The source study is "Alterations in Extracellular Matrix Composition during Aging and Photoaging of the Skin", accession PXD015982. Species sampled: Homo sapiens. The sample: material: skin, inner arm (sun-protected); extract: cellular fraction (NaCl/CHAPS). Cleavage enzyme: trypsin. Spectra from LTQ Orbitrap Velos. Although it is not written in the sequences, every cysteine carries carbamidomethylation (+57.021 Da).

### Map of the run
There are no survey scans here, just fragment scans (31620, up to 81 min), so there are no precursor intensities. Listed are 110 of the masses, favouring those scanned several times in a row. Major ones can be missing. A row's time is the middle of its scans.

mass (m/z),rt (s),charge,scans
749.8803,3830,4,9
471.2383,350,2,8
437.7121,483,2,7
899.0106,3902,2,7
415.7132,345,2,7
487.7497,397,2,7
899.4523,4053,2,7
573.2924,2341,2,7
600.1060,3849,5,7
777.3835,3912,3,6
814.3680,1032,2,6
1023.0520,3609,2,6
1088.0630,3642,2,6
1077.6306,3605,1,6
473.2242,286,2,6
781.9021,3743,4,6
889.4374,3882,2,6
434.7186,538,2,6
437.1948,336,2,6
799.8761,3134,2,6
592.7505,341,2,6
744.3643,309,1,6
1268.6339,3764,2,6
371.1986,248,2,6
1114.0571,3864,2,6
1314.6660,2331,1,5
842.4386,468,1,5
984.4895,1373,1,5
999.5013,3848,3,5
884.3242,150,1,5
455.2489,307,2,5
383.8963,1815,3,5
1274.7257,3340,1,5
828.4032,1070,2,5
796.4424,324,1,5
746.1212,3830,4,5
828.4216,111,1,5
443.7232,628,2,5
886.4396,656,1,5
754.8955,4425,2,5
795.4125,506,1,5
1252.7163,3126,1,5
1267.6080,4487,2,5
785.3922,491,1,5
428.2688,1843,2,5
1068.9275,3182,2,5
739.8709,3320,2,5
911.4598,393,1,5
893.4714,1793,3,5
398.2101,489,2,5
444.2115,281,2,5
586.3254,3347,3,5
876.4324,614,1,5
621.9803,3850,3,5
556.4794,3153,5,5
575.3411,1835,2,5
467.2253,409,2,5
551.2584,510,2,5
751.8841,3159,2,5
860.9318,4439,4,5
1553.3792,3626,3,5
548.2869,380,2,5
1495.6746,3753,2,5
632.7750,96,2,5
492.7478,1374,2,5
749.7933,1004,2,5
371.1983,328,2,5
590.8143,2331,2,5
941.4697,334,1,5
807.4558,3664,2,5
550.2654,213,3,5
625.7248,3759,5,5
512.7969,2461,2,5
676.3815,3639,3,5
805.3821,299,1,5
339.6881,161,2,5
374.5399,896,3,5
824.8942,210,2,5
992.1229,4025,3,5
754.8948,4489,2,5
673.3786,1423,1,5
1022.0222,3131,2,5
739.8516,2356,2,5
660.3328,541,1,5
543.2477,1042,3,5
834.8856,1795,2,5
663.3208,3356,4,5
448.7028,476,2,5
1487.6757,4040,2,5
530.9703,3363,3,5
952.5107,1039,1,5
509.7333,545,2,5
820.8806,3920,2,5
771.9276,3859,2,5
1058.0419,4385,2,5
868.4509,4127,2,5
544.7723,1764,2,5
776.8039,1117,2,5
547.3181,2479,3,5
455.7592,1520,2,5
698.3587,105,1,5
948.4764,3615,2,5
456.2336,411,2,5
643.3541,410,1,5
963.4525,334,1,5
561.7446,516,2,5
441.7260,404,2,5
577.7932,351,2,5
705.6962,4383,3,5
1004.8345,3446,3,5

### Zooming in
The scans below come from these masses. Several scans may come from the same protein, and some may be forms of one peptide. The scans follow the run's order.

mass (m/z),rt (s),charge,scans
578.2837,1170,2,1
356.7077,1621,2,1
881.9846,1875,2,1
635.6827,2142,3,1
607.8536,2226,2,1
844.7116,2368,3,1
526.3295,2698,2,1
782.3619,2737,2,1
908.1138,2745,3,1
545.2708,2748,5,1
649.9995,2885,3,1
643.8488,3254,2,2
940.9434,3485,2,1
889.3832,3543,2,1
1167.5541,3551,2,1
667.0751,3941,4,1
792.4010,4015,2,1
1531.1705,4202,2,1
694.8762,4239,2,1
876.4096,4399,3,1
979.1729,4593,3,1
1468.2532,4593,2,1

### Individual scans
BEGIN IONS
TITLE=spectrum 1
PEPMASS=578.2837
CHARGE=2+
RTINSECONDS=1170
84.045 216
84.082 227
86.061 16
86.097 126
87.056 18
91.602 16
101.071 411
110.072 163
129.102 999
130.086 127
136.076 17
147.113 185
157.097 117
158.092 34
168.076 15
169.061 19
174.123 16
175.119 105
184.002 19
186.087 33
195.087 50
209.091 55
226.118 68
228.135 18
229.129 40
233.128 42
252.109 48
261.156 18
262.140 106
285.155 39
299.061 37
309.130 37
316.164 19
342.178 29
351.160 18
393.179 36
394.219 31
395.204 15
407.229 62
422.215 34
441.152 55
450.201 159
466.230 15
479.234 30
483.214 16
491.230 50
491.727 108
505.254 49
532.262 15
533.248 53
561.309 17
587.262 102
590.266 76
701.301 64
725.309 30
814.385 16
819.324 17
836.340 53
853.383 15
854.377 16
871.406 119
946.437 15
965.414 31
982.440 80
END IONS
Peak labels: 147.113 y1+; 262.140 y2+; 393.179 y3+; 450.201 y4+; 587.262 y5+; 701.301 y6+; 351.160 y6++; 814.385 y7+; 871.406 y8+; 157.097 b2+; 285.155 b3+; 342.178 b4+; 130.086 y1-NH3+; 854.377 y8-NH3+; 982.440 y9-NH3+; 491.230 y9-H2O++; 491.727 y9-NH3++; 129.102 a2+; 158.092 int QG-CO; 186.087 int QG; 195.087 int HG; 228.135 int VQ; 252.109 int NH; 309.130 int NHG; 422.215 int GLNH; 441.152 int HGMD; 84.045 imm(Q-NH3); 84.082 imm(K-NH3); 86.097 imm(L/I); 87.056 imm(N); 101.071 imm(Q); 110.072 imm(H)
Putative IDs:
1. GVQGLNHGMDK (very strong)
Protein: Suprabasin (SBSN, Q6UWP8)

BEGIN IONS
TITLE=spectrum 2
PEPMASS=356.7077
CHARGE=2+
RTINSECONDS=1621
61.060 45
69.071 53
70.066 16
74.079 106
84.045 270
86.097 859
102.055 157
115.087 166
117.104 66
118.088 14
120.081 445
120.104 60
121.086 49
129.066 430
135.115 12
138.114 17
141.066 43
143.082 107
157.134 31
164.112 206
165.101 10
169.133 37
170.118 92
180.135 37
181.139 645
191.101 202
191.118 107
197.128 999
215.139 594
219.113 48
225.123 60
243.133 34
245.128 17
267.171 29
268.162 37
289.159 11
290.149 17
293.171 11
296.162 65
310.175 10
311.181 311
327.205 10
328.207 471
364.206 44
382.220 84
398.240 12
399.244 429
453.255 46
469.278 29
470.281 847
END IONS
Peak labels: none made
Putative IDs: no confident match

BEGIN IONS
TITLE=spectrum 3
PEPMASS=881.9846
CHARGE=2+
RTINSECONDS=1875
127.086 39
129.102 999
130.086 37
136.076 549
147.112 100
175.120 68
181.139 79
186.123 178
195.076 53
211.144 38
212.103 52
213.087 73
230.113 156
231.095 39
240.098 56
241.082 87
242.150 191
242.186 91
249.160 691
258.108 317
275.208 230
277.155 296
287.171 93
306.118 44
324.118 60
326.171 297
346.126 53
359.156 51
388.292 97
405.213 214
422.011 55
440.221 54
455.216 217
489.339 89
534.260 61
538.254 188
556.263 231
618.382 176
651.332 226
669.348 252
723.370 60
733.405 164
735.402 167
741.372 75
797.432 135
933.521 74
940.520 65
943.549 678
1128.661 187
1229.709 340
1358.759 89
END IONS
Peak labels: 147.112 y1+; 275.208 y2+; 388.292 y3+; 489.339 y4+; 618.382 y5+; 733.405 y6+; 943.549 y8+; 1128.661 y10+; 1229.709 y11+; 1358.759 y12+; 277.155 b2+; 405.213 b3+; 534.260 b4+; 129.102 y1-H2O+; 130.086 y1-NH3+; 735.402 y13-NH3++; 249.160 a2+; 186.123 int GK; 211.144 int PL; 230.113 int QE-CO; 240.098 int QE-H2O; 242.150 int LQ; 242.186 int LK; 258.108 int QE; 287.171 int TGK; 326.171 int PLD; 346.126 int DET; 359.156 int QET; 455.216 int PLDE; 556.263 int PLDET; 669.348 int PLDETL; 136.076 imm(Y)
Putative IDs:
1. YLQETGKPLDETLKK (very strong)
Protein: Annexin A1 (ANXA1, P04083)

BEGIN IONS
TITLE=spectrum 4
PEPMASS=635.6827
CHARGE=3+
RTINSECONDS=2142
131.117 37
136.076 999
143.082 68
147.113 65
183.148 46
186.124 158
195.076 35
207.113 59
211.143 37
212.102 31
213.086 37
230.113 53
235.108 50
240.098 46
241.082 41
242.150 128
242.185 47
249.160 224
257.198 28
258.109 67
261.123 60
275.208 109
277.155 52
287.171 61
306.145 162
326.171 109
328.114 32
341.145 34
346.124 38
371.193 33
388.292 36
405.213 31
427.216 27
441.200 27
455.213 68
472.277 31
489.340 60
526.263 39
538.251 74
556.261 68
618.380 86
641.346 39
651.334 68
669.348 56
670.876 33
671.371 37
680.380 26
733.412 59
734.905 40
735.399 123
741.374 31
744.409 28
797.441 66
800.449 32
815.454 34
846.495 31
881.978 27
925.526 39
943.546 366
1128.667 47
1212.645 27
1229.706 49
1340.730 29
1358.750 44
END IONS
Compared with scan 3, the neutral mass is about 142.07 Da heavier. The peaks in common include scan 3's y3+, y4+, y5+, y6+, y8+, y10+, y11+ and y12+.
Peak labels: 147.113 y1+; 275.208 y2+; 388.292 y3+; 489.340 y4+; 618.380 y5+; 733.412 y6+; 846.495 y7+; 943.546 y8+; 472.277 y8++; 1128.667 y10+; 1229.706 y11+; 1358.750 y12+; 800.449 y14++; 881.978 y15++; 143.082 b2+; 306.145 b3+; 257.198 y2-H2O+; 925.526 y8-H2O+; 1340.730 y12-H2O+; 670.876 y12-H2O++; 671.371 y12-NH3++; 734.905 y13-H2O++; 735.399 y13-NH3++; 183.148 int PL-CO; 186.124 int GK; 207.113 int AY-CO; 211.143 int PL; 230.113 int QE-CO; 235.108 int AY; 240.098 int QE-H2O; 242.150 int LQ; 242.185 int LK; 249.160 int YL-CO; 258.109 int QE; 277.155 int YL; 287.171 int TGK; 326.171 int PLD; 328.114 int DET-H2O; 346.124 int DET; 371.193 int LQE; 405.213 int YLQ; 455.213 int PLDE; 556.261 int PLDET; 669.348 int PLDETL; 136.076 imm(Y)
Putative IDs:
1. AAYLQETGKPLDETLKK (very strong)
Protein: Annexin A1 (ANXA1, P04083)

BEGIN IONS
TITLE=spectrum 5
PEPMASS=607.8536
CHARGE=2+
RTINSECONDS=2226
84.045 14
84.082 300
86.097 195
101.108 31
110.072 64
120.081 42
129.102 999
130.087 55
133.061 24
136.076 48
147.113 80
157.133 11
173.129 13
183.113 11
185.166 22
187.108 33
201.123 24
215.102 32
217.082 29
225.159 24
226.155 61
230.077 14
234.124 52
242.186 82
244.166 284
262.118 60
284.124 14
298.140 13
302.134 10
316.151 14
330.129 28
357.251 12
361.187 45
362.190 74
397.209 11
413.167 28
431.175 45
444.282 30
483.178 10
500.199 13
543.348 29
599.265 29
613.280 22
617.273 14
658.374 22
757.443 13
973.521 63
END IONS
Peak labels: 147.113 y1+; 244.166 y2+; 357.251 y3+; 444.282 y4+; 543.348 y5+; 658.374 y6+; 757.443 y7+; 973.521 y9+; 242.186 b2+; 129.102 y1-H2O+; 130.087 y1-NH3+; 226.155 y2-H2O+; 225.159 b2-NH3+; 284.124 int DVS-H2O; 298.140 int TDV-H2O; 302.134 int DVS; 316.151 int TDV; 330.129 int DVD; 431.175 int TDVD; 84.082 imm(K-NH3); 86.097 imm(L/I); 101.108 imm(K)
Putative IDs:
1. LKTDVDVSLPK (very strong)
Protein: Neuroblast differentiation-associated protein AHNAK (AHNAK, Q09666)

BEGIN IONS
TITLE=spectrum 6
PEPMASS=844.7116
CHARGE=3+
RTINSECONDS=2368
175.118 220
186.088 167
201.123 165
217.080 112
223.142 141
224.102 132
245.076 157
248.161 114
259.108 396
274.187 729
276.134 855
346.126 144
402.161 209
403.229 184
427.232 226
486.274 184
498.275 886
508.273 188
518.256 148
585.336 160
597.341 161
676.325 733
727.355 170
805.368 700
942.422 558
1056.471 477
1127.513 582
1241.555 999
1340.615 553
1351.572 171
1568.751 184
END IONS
Peak labels: 175.118 y1+; 274.187 y2+; 403.229 y3+; 518.256 y4+; 676.325 y6+; 805.368 y7+; 942.422 y8+; 1056.471 y9+; 1127.513 y10+; 1241.555 y11+; 1340.615 y12+; 727.355 y13++; 276.134 b2+; 259.108 b2-NH3+; 186.088 int GQ; 217.080 int DE-CO; 245.076 int DE; 346.126 int DET; 402.161 int QSAD
Putative IDs:
1. FQSADETGQDLVNANHEASDEVR (very strong)
Protein: Spectrin alpha chain, erythrocytic 1 (SPTA1, P02549)

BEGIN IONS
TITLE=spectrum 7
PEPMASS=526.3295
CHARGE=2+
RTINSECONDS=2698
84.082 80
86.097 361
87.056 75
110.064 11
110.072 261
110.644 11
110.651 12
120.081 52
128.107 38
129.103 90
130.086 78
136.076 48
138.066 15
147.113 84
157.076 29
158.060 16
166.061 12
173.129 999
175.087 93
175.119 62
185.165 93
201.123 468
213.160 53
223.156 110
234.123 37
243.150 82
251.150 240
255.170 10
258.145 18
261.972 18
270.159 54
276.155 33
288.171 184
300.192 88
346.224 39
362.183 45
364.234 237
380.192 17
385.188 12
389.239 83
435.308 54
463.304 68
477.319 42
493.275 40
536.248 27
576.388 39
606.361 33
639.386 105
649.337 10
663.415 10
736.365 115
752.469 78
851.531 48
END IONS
Peak labels: 147.113 y1+; 276.155 y2+; 389.239 y3+; 639.386 y5+; 752.469 y6+; 851.531 y7+; 201.123 b2+; 300.192 b3+; 663.415 b6+; 129.103 y1-H2O+; 130.086 y1-NH3+; 258.145 y2-H2O+; 173.129 a2+; 185.165 int LV-CO; 213.160 int LV; 223.156 int LH-CO; 251.150 int LH; 362.183 int HLE-H2O; 364.234 int LLH; 380.192 int HLE; 463.304 int VLLH; 477.319 int LLHL; 493.275 int LHLE; 84.082 imm(K-NH3); 86.097 imm(L/I); 110.072 imm(H)
Putative IDs:
1. SLVLLHLEK (very strong)
Protein: Podocan (PODN, Q7Z5L7)

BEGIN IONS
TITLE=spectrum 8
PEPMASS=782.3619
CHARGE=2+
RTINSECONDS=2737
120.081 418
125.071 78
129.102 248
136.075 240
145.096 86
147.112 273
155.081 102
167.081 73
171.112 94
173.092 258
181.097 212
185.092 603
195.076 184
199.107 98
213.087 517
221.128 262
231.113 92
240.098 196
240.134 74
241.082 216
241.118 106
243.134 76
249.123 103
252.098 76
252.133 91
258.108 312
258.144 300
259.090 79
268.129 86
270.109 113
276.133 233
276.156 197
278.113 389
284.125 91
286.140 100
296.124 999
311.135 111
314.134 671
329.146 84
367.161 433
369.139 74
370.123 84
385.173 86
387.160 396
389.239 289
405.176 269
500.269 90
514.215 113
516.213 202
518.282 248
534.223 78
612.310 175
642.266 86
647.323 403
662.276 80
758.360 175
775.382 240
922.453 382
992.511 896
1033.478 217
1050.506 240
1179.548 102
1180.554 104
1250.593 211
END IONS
Peak labels: 147.112 y1+; 276.156 y2+; 389.239 y3+; 518.282 y4+; 647.323 y5+; 775.382 y6+; 922.453 y7+; 1050.506 y8+; 1179.548 y9+; 1250.593 y10+; 213.087 b2+; 314.134 b3+; 385.173 b4+; 514.215 b5+; 642.266 b6+; 129.102 y1-H2O+; 258.144 y2-H2O+; 500.269 y4-H2O+; 758.360 y6-NH3+; 1033.478 y8-NH3+; 195.076 b2-H2O+; 296.124 b3-H2O+; 367.161 b4-H2O+; 185.092 a2+; 286.140 a3+; 145.096 int TA-CO; 155.081 int TA-H2O; 171.112 int PT-CO; 173.092 int TA; 181.097 int PT-H2O; 199.107 int PT; 240.098 int EQ-H2O; 241.082 int EE-H2O; 243.134 int EL; 258.108 int EQ; 259.090 int EE; 276.133 int QF; 311.135 int AEQ-H2O; 329.146 int AEQ; 405.176 int EQF; 120.081 imm(F); 1180.554 y9+ iso1
Putative IDs:
1. DPTAEQFQEELEK (very strong)
Protein: Caspase-14 (CASP14, P31944)

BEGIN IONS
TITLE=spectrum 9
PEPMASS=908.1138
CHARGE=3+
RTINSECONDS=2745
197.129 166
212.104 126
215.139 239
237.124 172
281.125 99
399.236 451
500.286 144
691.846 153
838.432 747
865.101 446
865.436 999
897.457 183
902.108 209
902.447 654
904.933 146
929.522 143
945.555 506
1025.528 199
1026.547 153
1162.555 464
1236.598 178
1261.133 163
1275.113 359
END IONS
Peak labels: 838.432 y7+; 691.846 y11++; 1162.555 y19++; 865.101 y21+++; 399.236 b3+; 1236.598 y10-NH3+; 215.139 a2+; 902.108 p-H2O+++; 902.447 p-NH3+++; 212.104 int PN; 865.436 y21+++ iso1
Putative IDs:
1. EIRPNSTVQWEEVCRPWVSGHR (weak)
Protein: Coagulation factor XIII A chain (F13A1, P00488), if the peptide is right

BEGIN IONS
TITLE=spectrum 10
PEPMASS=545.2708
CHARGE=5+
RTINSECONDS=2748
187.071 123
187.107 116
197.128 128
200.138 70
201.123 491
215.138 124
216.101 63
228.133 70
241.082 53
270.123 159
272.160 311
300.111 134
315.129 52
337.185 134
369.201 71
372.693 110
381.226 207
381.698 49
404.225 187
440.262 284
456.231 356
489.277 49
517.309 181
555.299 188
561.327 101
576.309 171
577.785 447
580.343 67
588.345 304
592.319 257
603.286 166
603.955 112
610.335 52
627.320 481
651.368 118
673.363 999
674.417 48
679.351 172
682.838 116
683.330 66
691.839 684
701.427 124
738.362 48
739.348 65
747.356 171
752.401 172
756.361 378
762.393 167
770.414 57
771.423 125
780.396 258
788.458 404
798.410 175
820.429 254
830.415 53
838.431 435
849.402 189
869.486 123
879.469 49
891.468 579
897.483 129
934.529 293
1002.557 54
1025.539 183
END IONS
Peak labels: 369.201 y3+; 456.231 y4+; 555.299 y5+; 838.431 y7+; 577.785 y9++; 627.320 y10++; 691.839 y11++; 756.361 y12++; 849.402 y13++; 610.335 b5+; 798.410 b7+; 897.483 b8+; 1025.539 b9+; 820.429 y7-H2O+; 682.838 y11-H2O++; 683.330 y11-NH3++; 747.356 y12-H2O++; 381.226 b3-H2O+; 592.319 b5-H2O+; 679.351 b6-H2O+; 780.396 b7-H2O+; 879.469 b8-H2O+; 215.138 a2+; 770.414 a7+; 869.486 a8+; 200.138 int VQ-CO; 201.123 int TV; 228.133 int VQ
Putative IDs:
1. EIRPNSTVQWEEVCRPWVSGHR (very strong)
Protein: Coagulation factor XIII A chain (F13A1, P00488)
Apparently also in the isolation window: SVEDAQDVSLALTQR, 3+, precursor 544.61. Ions: 187.107 b2+; 404.225 y3+; 517.309 y4+; 588.345 y5+; 701.427 y6+; 788.458 y7+; 1002.557 y9+

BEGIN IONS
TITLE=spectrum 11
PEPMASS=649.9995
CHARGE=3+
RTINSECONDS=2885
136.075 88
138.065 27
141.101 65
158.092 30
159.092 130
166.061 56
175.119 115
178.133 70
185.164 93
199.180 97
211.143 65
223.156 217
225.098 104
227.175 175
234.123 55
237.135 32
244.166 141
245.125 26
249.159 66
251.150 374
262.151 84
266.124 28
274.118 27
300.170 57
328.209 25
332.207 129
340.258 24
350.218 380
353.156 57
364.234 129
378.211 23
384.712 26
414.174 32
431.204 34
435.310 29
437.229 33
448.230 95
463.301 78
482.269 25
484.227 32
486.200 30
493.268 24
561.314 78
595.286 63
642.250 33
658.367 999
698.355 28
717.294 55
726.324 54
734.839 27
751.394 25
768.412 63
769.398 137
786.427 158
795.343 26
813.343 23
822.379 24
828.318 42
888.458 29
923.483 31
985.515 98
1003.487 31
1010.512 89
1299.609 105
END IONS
Peak labels: 175.119 y1+; 262.151 y2+; 448.230 y3+; 561.314 y4+; 658.367 y5+; 786.427 y6+; 923.483 y7+; 1010.512 y8+; 1299.609 y11+; 350.218 b3+; 463.301 b4+; 158.092 y1-NH3+; 245.125 y2-NH3+; 431.204 y3-NH3+; 768.412 y6-H2O+; 769.398 y6-NH3+; 384.712 y6-H2O++; 734.839 y12-NH3++; 332.207 b3-H2O+; 185.164 a2+; 435.310 a4+; 211.143 int PL; 223.156 int HL-CO; 225.098 int SH; 237.135 int VH; 251.150 int HL; 266.124 int HQ; 274.118 int WS; 300.170 int LW; 353.156 int SHQ; 437.229 int HLW; 159.092 imm(W)
Putative IDs:
1. LVHLWSSDSHQPLWSR (strong)
2. LHVLWSSDSHQPLWSR (very weak)
The peaks leave doubt about the order of one residue pair.
Protein: Echinoderm microtubule-associated protein-like 2 (EML2, O95834)

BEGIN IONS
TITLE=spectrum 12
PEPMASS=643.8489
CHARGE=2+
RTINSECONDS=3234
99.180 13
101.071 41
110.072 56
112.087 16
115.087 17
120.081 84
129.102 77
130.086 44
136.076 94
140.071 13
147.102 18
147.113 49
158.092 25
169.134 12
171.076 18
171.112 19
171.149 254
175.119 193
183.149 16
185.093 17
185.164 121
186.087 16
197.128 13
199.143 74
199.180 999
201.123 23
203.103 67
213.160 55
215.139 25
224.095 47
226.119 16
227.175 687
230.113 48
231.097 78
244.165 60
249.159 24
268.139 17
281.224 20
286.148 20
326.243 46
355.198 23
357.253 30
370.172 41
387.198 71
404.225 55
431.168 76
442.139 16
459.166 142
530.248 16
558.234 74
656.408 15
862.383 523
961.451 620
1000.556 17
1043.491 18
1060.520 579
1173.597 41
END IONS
Peak labels: 147.113 y1+; 244.165 y2+; 961.451 y8+; 1060.520 y9+; 1173.597 y10+; 227.175 b2+; 326.243 b3+; 129.102 y1-H2O+; 130.086 y1-NH3+; 1043.491 y9-NH3+; 199.180 a2+; 185.164 int LV-CO; 201.123 int VT; 213.160 int LV; 110.072 imm(H); 120.081 imm(F)
Putative IDs:
1. ILVTSFNHMPK (very strong)
Protein: Slit homolog 3 protein (SLIT3, O75094)

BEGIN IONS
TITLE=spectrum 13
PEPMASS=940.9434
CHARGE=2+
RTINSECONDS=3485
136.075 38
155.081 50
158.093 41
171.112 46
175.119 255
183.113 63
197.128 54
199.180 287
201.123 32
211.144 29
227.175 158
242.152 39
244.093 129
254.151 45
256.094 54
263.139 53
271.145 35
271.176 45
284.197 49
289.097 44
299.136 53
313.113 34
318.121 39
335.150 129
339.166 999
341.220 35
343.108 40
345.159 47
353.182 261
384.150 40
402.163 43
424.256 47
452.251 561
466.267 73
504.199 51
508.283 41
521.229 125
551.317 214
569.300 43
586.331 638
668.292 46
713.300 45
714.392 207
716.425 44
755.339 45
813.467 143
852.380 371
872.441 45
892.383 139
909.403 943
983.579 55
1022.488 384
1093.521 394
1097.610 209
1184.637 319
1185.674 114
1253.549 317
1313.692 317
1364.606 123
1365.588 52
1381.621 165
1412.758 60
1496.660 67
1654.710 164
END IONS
Peak labels: 175.119 y1+; 335.150 y2+; 521.229 y3+; 668.292 y4+; 852.380 y6+; 909.403 y7+; 1022.488 y8+; 1093.521 y9+; 1253.549 y10+; 1381.621 y11+; 1654.710 y14+; 227.175 b2+; 284.197 b3+; 158.093 y1-NH3+; 318.121 y2-NH3+; 504.199 y3-NH3+; 892.383 y7-NH3+; 199.180 a2+; 155.081 int GP; 171.112 int LG; 242.152 int ALG; 244.093 int DQ; 289.097 int QC; 345.159 int CAL; 402.163 int GTDQ
Putative IDs:
1. LLGTDQCALGPSFWCR (very strong)
Protein: Proactivator polypeptide-like 1 (PSAPL1, Q6NUJ1)

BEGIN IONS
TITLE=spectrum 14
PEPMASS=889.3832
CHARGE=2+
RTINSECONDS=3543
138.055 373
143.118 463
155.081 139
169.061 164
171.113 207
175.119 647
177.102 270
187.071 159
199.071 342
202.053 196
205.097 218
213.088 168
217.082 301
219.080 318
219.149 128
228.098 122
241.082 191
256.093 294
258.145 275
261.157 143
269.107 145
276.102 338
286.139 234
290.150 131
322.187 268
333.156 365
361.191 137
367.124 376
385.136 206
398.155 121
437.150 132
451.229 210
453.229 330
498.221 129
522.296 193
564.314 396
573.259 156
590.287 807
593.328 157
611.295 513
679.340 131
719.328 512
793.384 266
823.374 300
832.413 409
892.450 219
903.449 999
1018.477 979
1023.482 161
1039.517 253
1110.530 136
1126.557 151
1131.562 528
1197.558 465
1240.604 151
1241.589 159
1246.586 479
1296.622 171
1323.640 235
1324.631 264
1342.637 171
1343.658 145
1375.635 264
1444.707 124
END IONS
Peak labels: 175.119 y1+; 322.187 y2+; 453.229 y3+; 590.287 y4+; 719.328 y5+; 832.413 y6+; 903.449 y7+; 1018.477 y8+; 1131.562 y9+; 1246.586 y10+; 1375.635 y11+; 187.071 b2+; 573.259 y4-NH3+; 169.061 b2-H2O+; 256.093 b3-H2O+; 385.136 b4-H2O+; 451.229 int ALEH
Putative IDs:
1. EGSEEDLDALEHMFR (strong)
Protein: Caspase-14 (CASP14, P31944)

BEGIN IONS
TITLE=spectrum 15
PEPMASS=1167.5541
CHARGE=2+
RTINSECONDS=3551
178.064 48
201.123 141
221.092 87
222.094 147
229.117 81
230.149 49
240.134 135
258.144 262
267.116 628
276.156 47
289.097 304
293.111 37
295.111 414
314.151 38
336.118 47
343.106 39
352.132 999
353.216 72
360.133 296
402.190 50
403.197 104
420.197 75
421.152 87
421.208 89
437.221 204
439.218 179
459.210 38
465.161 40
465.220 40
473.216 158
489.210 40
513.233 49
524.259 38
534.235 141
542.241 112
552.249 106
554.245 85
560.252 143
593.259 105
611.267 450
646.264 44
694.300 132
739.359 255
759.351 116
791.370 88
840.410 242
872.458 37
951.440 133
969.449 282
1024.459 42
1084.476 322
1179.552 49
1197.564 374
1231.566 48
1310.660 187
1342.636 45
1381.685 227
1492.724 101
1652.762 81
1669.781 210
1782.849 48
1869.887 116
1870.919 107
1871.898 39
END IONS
Peak labels: 276.156 y2+; 439.218 y3+; 554.245 y4+; 611.267 y5+; 739.359 y6+; 840.410 y7+; 969.449 y8+; 1084.476 y9+; 1197.564 y10+; 1310.660 y11+; 1381.685 y12+; 1669.781 y14+; 1782.849 y15+; 1869.887 y16+; 295.111 b2+; 352.132 b3+; 465.220 b4+; 552.249 b5+; 1024.459 b9+; 258.144 y2-H2O+; 421.208 y3-H2O+; 593.259 y5-H2O+; 951.440 y8-H2O+; 1179.552 y10-H2O+; 1492.724 y13-NH3+; 1652.762 y14-NH3+; 534.235 b5-H2O+; 267.116 a2+; 437.221 a4+; 201.123 int IS; 221.092 int YG; 229.117 int LD; 230.149 int TK; 289.097 int CQ; 293.111 int YE; 336.118 int GDY; 360.133 int CQA; 459.210 int LDET; 465.161 int GDYE; 473.216 int LCQA; 489.210 int SLCQ
Putative IDs:
1. MYGISLCQAILDETKGDYEK (very strong)
Protein: Annexin A1 (ANXA1, P04083)

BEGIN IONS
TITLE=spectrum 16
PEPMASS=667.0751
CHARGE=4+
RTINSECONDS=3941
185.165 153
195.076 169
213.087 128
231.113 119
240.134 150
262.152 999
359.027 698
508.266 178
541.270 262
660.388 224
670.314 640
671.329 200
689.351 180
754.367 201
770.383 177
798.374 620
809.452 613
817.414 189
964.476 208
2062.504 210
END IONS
Peak labels: 262.152 y2+; 689.351 y6+; 817.414 y7+; 964.476 y8+; 541.270 b5+; 670.314 b6+; 798.374 b7+; 770.383 a7+; 213.087 int DP
Putative IDs:
1. RDPTAEQFQEELEKFQQAIDSR (strong)
Protein: Caspase-14 (CASP14, P31944)

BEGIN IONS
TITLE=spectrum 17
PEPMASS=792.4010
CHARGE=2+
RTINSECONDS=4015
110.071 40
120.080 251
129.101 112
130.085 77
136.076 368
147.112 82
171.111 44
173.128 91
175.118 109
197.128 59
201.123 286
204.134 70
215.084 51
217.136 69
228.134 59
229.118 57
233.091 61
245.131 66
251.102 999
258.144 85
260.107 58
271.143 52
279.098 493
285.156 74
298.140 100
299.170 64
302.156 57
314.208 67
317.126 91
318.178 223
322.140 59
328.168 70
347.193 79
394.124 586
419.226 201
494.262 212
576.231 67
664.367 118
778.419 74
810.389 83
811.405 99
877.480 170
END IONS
Peak labels: 147.112 y1+; 347.193 y3+; 494.262 y4+; 664.367 y6+; 877.480 y8+; 279.098 b2+; 394.124 b3+; 129.101 y1-H2O+; 130.085 y1-NH3+; 258.144 y2-H2O+; 576.231 b5-H2O+; 251.102 a2+; 173.128 int LS-CO; 201.123 int LS; 229.118 int DL; 285.156 int NGL; 314.208 int LSI; 120.080 imm(F); 136.076 imm(Y)
Putative IDs:
1. DYDLSIVNGLFAEK (very strong)
Protein: Serpin B7 (SERPINB7, O75635)

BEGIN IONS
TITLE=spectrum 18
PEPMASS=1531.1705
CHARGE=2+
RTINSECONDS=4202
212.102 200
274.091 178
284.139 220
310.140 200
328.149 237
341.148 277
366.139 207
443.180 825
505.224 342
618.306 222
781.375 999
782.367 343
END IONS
Peak labels: 505.224 y4+; 618.306 y5+; 781.375 y6+; 212.102 b2+; 341.148 b3+; 284.139 int PW; 310.140 int PET-H2O; 328.149 int PET; 443.180 int PETD
Putative IDs:
1. NPETDTYILFNPWCEDDAVYLDNEK (weak)
Protein: Coagulation factor XIII A chain (F13A1, P00488), if the peptide is right

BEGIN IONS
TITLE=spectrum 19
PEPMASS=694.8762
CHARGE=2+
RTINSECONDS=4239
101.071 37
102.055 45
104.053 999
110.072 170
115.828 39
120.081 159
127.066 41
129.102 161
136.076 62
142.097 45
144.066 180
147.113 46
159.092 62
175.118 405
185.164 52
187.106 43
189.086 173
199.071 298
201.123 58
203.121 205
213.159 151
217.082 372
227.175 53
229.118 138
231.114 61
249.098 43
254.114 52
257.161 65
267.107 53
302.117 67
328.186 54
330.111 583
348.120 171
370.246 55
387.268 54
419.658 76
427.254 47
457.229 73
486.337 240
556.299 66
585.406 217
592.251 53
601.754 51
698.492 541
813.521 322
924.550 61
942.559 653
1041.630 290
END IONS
Peak labels: 175.118 y1+; 387.268 y3+; 486.337 y4+; 585.406 y5+; 698.492 y6+; 813.521 y7+; 942.559 y8+; 1041.630 y9+; 217.082 b2+; 348.120 b3+; 257.161 y2-NH3+; 370.246 y3-NH3+; 924.550 y8-H2O+; 199.071 b2-H2O+; 330.111 b3-H2O+; 189.086 a2+; 185.164 int LV-CO; 201.123 int VE-CO; 203.121 int MV-CO; 213.159 int LV; 229.118 int VE; 231.114 int MV; 328.186 int DLV; 427.254 int DLVV; 457.229 int VEDL; 102.055 imm(E); 104.053 imm(M)
Putative IDs:
1. DTMVEDLVVLVR (very strong)
Protein: Complement component C8 beta chain (C8B, P07358)

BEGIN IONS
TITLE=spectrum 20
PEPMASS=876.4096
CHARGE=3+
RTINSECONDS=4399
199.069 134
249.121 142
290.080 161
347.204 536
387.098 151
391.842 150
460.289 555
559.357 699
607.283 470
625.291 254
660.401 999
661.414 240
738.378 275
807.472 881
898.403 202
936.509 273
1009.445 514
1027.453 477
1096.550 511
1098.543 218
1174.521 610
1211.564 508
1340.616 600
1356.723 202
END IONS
Peak labels: 347.204 y3+; 460.289 y4+; 559.357 y5+; 660.401 y6+; 807.472 y7+; 936.509 y8+; 1096.550 y9+; 1211.564 y10+; 1340.616 y11+; 625.291 b6+; 738.378 b7+; 898.403 b8+; 1027.453 b9+; 1174.521 b10+; 607.283 b6-H2O+; 1009.445 b9-H2O+; 249.121 int FT; 290.080 int CE
Putative IDs:
1. ETGLSHLCEFIEDCEFTVLATR (very strong)
Protein: Coatomer subunit gamma-1 (COPG1, Q9Y678)

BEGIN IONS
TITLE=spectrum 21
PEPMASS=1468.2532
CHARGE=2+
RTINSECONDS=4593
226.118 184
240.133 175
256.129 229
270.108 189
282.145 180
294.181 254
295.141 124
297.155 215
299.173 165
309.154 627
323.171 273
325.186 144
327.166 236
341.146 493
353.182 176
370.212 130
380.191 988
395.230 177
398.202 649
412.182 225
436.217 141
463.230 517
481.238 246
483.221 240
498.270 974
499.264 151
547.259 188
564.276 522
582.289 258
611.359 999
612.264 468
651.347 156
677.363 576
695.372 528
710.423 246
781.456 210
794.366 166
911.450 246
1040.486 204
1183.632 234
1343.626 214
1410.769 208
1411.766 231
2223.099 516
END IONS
Peak labels: 294.181 y2+; 498.270 y4+; 611.359 y5+; 710.423 y6+; 781.456 y7+; 1183.632 y11+; 2223.099 y22+; 256.129 b3+; 327.166 b4+; 398.202 b5+; 309.154 b4-H2O+; 380.191 b5-H2O+; 481.238 b6-H2O+; 582.289 b7-H2O+; 695.372 b8-H2O+; 299.173 a4+; 226.118 int GPA; 240.133 int PAA; 270.108 int PDG; 297.155 int GPAA; 341.146 int PDGA; 412.182 int PDGAA; 483.221 int PDGAAA
Putative IDs:
1. TGPAATTLPDGAAAESLVESSEVAVIGFFK (strong)
Protein: Protein disulfide-isomerase (P4HB, P07237)

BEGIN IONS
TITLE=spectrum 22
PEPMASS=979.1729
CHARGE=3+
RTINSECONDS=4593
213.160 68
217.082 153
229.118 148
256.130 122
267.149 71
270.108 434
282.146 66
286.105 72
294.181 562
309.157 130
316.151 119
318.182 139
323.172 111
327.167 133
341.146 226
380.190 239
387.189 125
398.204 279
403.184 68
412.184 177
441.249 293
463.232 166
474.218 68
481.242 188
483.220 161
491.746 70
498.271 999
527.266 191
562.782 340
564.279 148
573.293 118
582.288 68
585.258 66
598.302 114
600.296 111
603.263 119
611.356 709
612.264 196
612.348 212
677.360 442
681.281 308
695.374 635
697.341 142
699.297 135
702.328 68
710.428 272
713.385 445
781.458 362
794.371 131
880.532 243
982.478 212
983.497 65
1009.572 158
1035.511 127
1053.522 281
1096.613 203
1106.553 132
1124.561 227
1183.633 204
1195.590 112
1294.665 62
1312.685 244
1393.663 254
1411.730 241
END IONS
The same neutral mass as scan 21, at another charge and at about the same time. Recurring here: scan 21's b4+, b5+, y2+, y4+, y5+, y6+, y7+ and y11+.
Peak labels: 294.181 y2+; 441.249 y3+; 498.271 y4+; 611.356 y5+; 710.428 y6+; 781.458 y7+; 880.532 y8+; 1009.572 y9+; 1096.613 y10+; 1183.633 y11+; 1312.685 y12+; 1411.730 y13+; 256.130 b3+; 327.167 b4+; 398.204 b5+; 600.296 b7+; 713.385 b8+; 982.478 b11+; 1053.522 b12+; 1124.561 b13+; 1195.590 b14+; 1294.665 y12-H2O+; 309.157 b4-H2O+; 380.190 b5-H2O+; 481.242 b6-H2O+; 582.288 b7-H2O+; 695.374 b8-H2O+; 1035.511 b12-H2O+; 1106.553 b13-H2O+; 1393.663 b16-H2O+; 213.160 int LV; 217.082 int ES; 229.118 int VE; 270.108 int PDG; 316.151 int VES; 318.182 int IGF; 341.146 int PDGA; 387.189 int SEVA; 403.184 int VESS; 412.184 int PDGAA; 483.220 int PDGAAA
Putative IDs:
1. TGPAATTLPDGAAAESLVESSEVAVIGFFK (very strong)
Protein: Protein disulfide-isomerase (P4HB, P07237)

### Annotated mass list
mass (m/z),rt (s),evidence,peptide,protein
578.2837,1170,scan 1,GVQGLNHGMDK,SBSN
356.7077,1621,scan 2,unassigned,-
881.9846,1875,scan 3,YLQETGKPLDETLKK,ANXA1
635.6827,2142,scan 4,AAYLQETGKPLDETLKK,ANXA1
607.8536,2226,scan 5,LKTDVDVSLPK,AHNAK
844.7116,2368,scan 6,FQSADETGQDLVNANHEASDEVR,SPTA1
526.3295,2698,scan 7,SLVLLHLEK,PODN
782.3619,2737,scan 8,DPTAEQFQEELEK,CASP14
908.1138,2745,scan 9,EIRPNSTVQWEEVCRPWVSGHR (uncertain),"F13A1, if the peptide is right"
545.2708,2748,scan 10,EIRPNSTVQWEEVCRPWVSGHR,F13A1
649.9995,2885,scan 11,LVHLWSSDSHQPLWSR,EML2
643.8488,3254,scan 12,ILVTSFNHMPK,SLIT3
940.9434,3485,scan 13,LLGTDQCALGPSFWCR,PSAPL1
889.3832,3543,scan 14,EGSEEDLDALEHMFR,CASP14
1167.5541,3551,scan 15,MYGISLCQAILDETKGDYEK,ANXA1
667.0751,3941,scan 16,RDPTAEQFQEELEKFQQAIDSR,CASP14
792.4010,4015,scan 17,DYDLSIVNGLFAEK,SERPINB7
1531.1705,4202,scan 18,NPETDTYILFNPWCEDDAVYLDNEK (uncertain),"F13A1, if the peptide is right"
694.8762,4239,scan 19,DTMVEDLVVLVR,C8B
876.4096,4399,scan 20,ETGLSHLCEFIEDCEFTVLATR,COPG1
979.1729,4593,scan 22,TGPAATTLPDGAAAESLVESSEVAVIGFFK,P4HB
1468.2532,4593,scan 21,TGPAATTLPDGAAAESLVESSEVAVIGFFK,P4HB

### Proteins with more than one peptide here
- Scans 3, 4 and 15: 3 peptides of Annexin A1 (ANXA1, P04083). These scans cover residues 82-98 and 318-337 of its 346 residues.
- Scans 8, 14 and 16: 3 peptides of Caspase-14 (CASP14, P31944). These scans cover residues 30-44 and 54-75 of its 242 residues.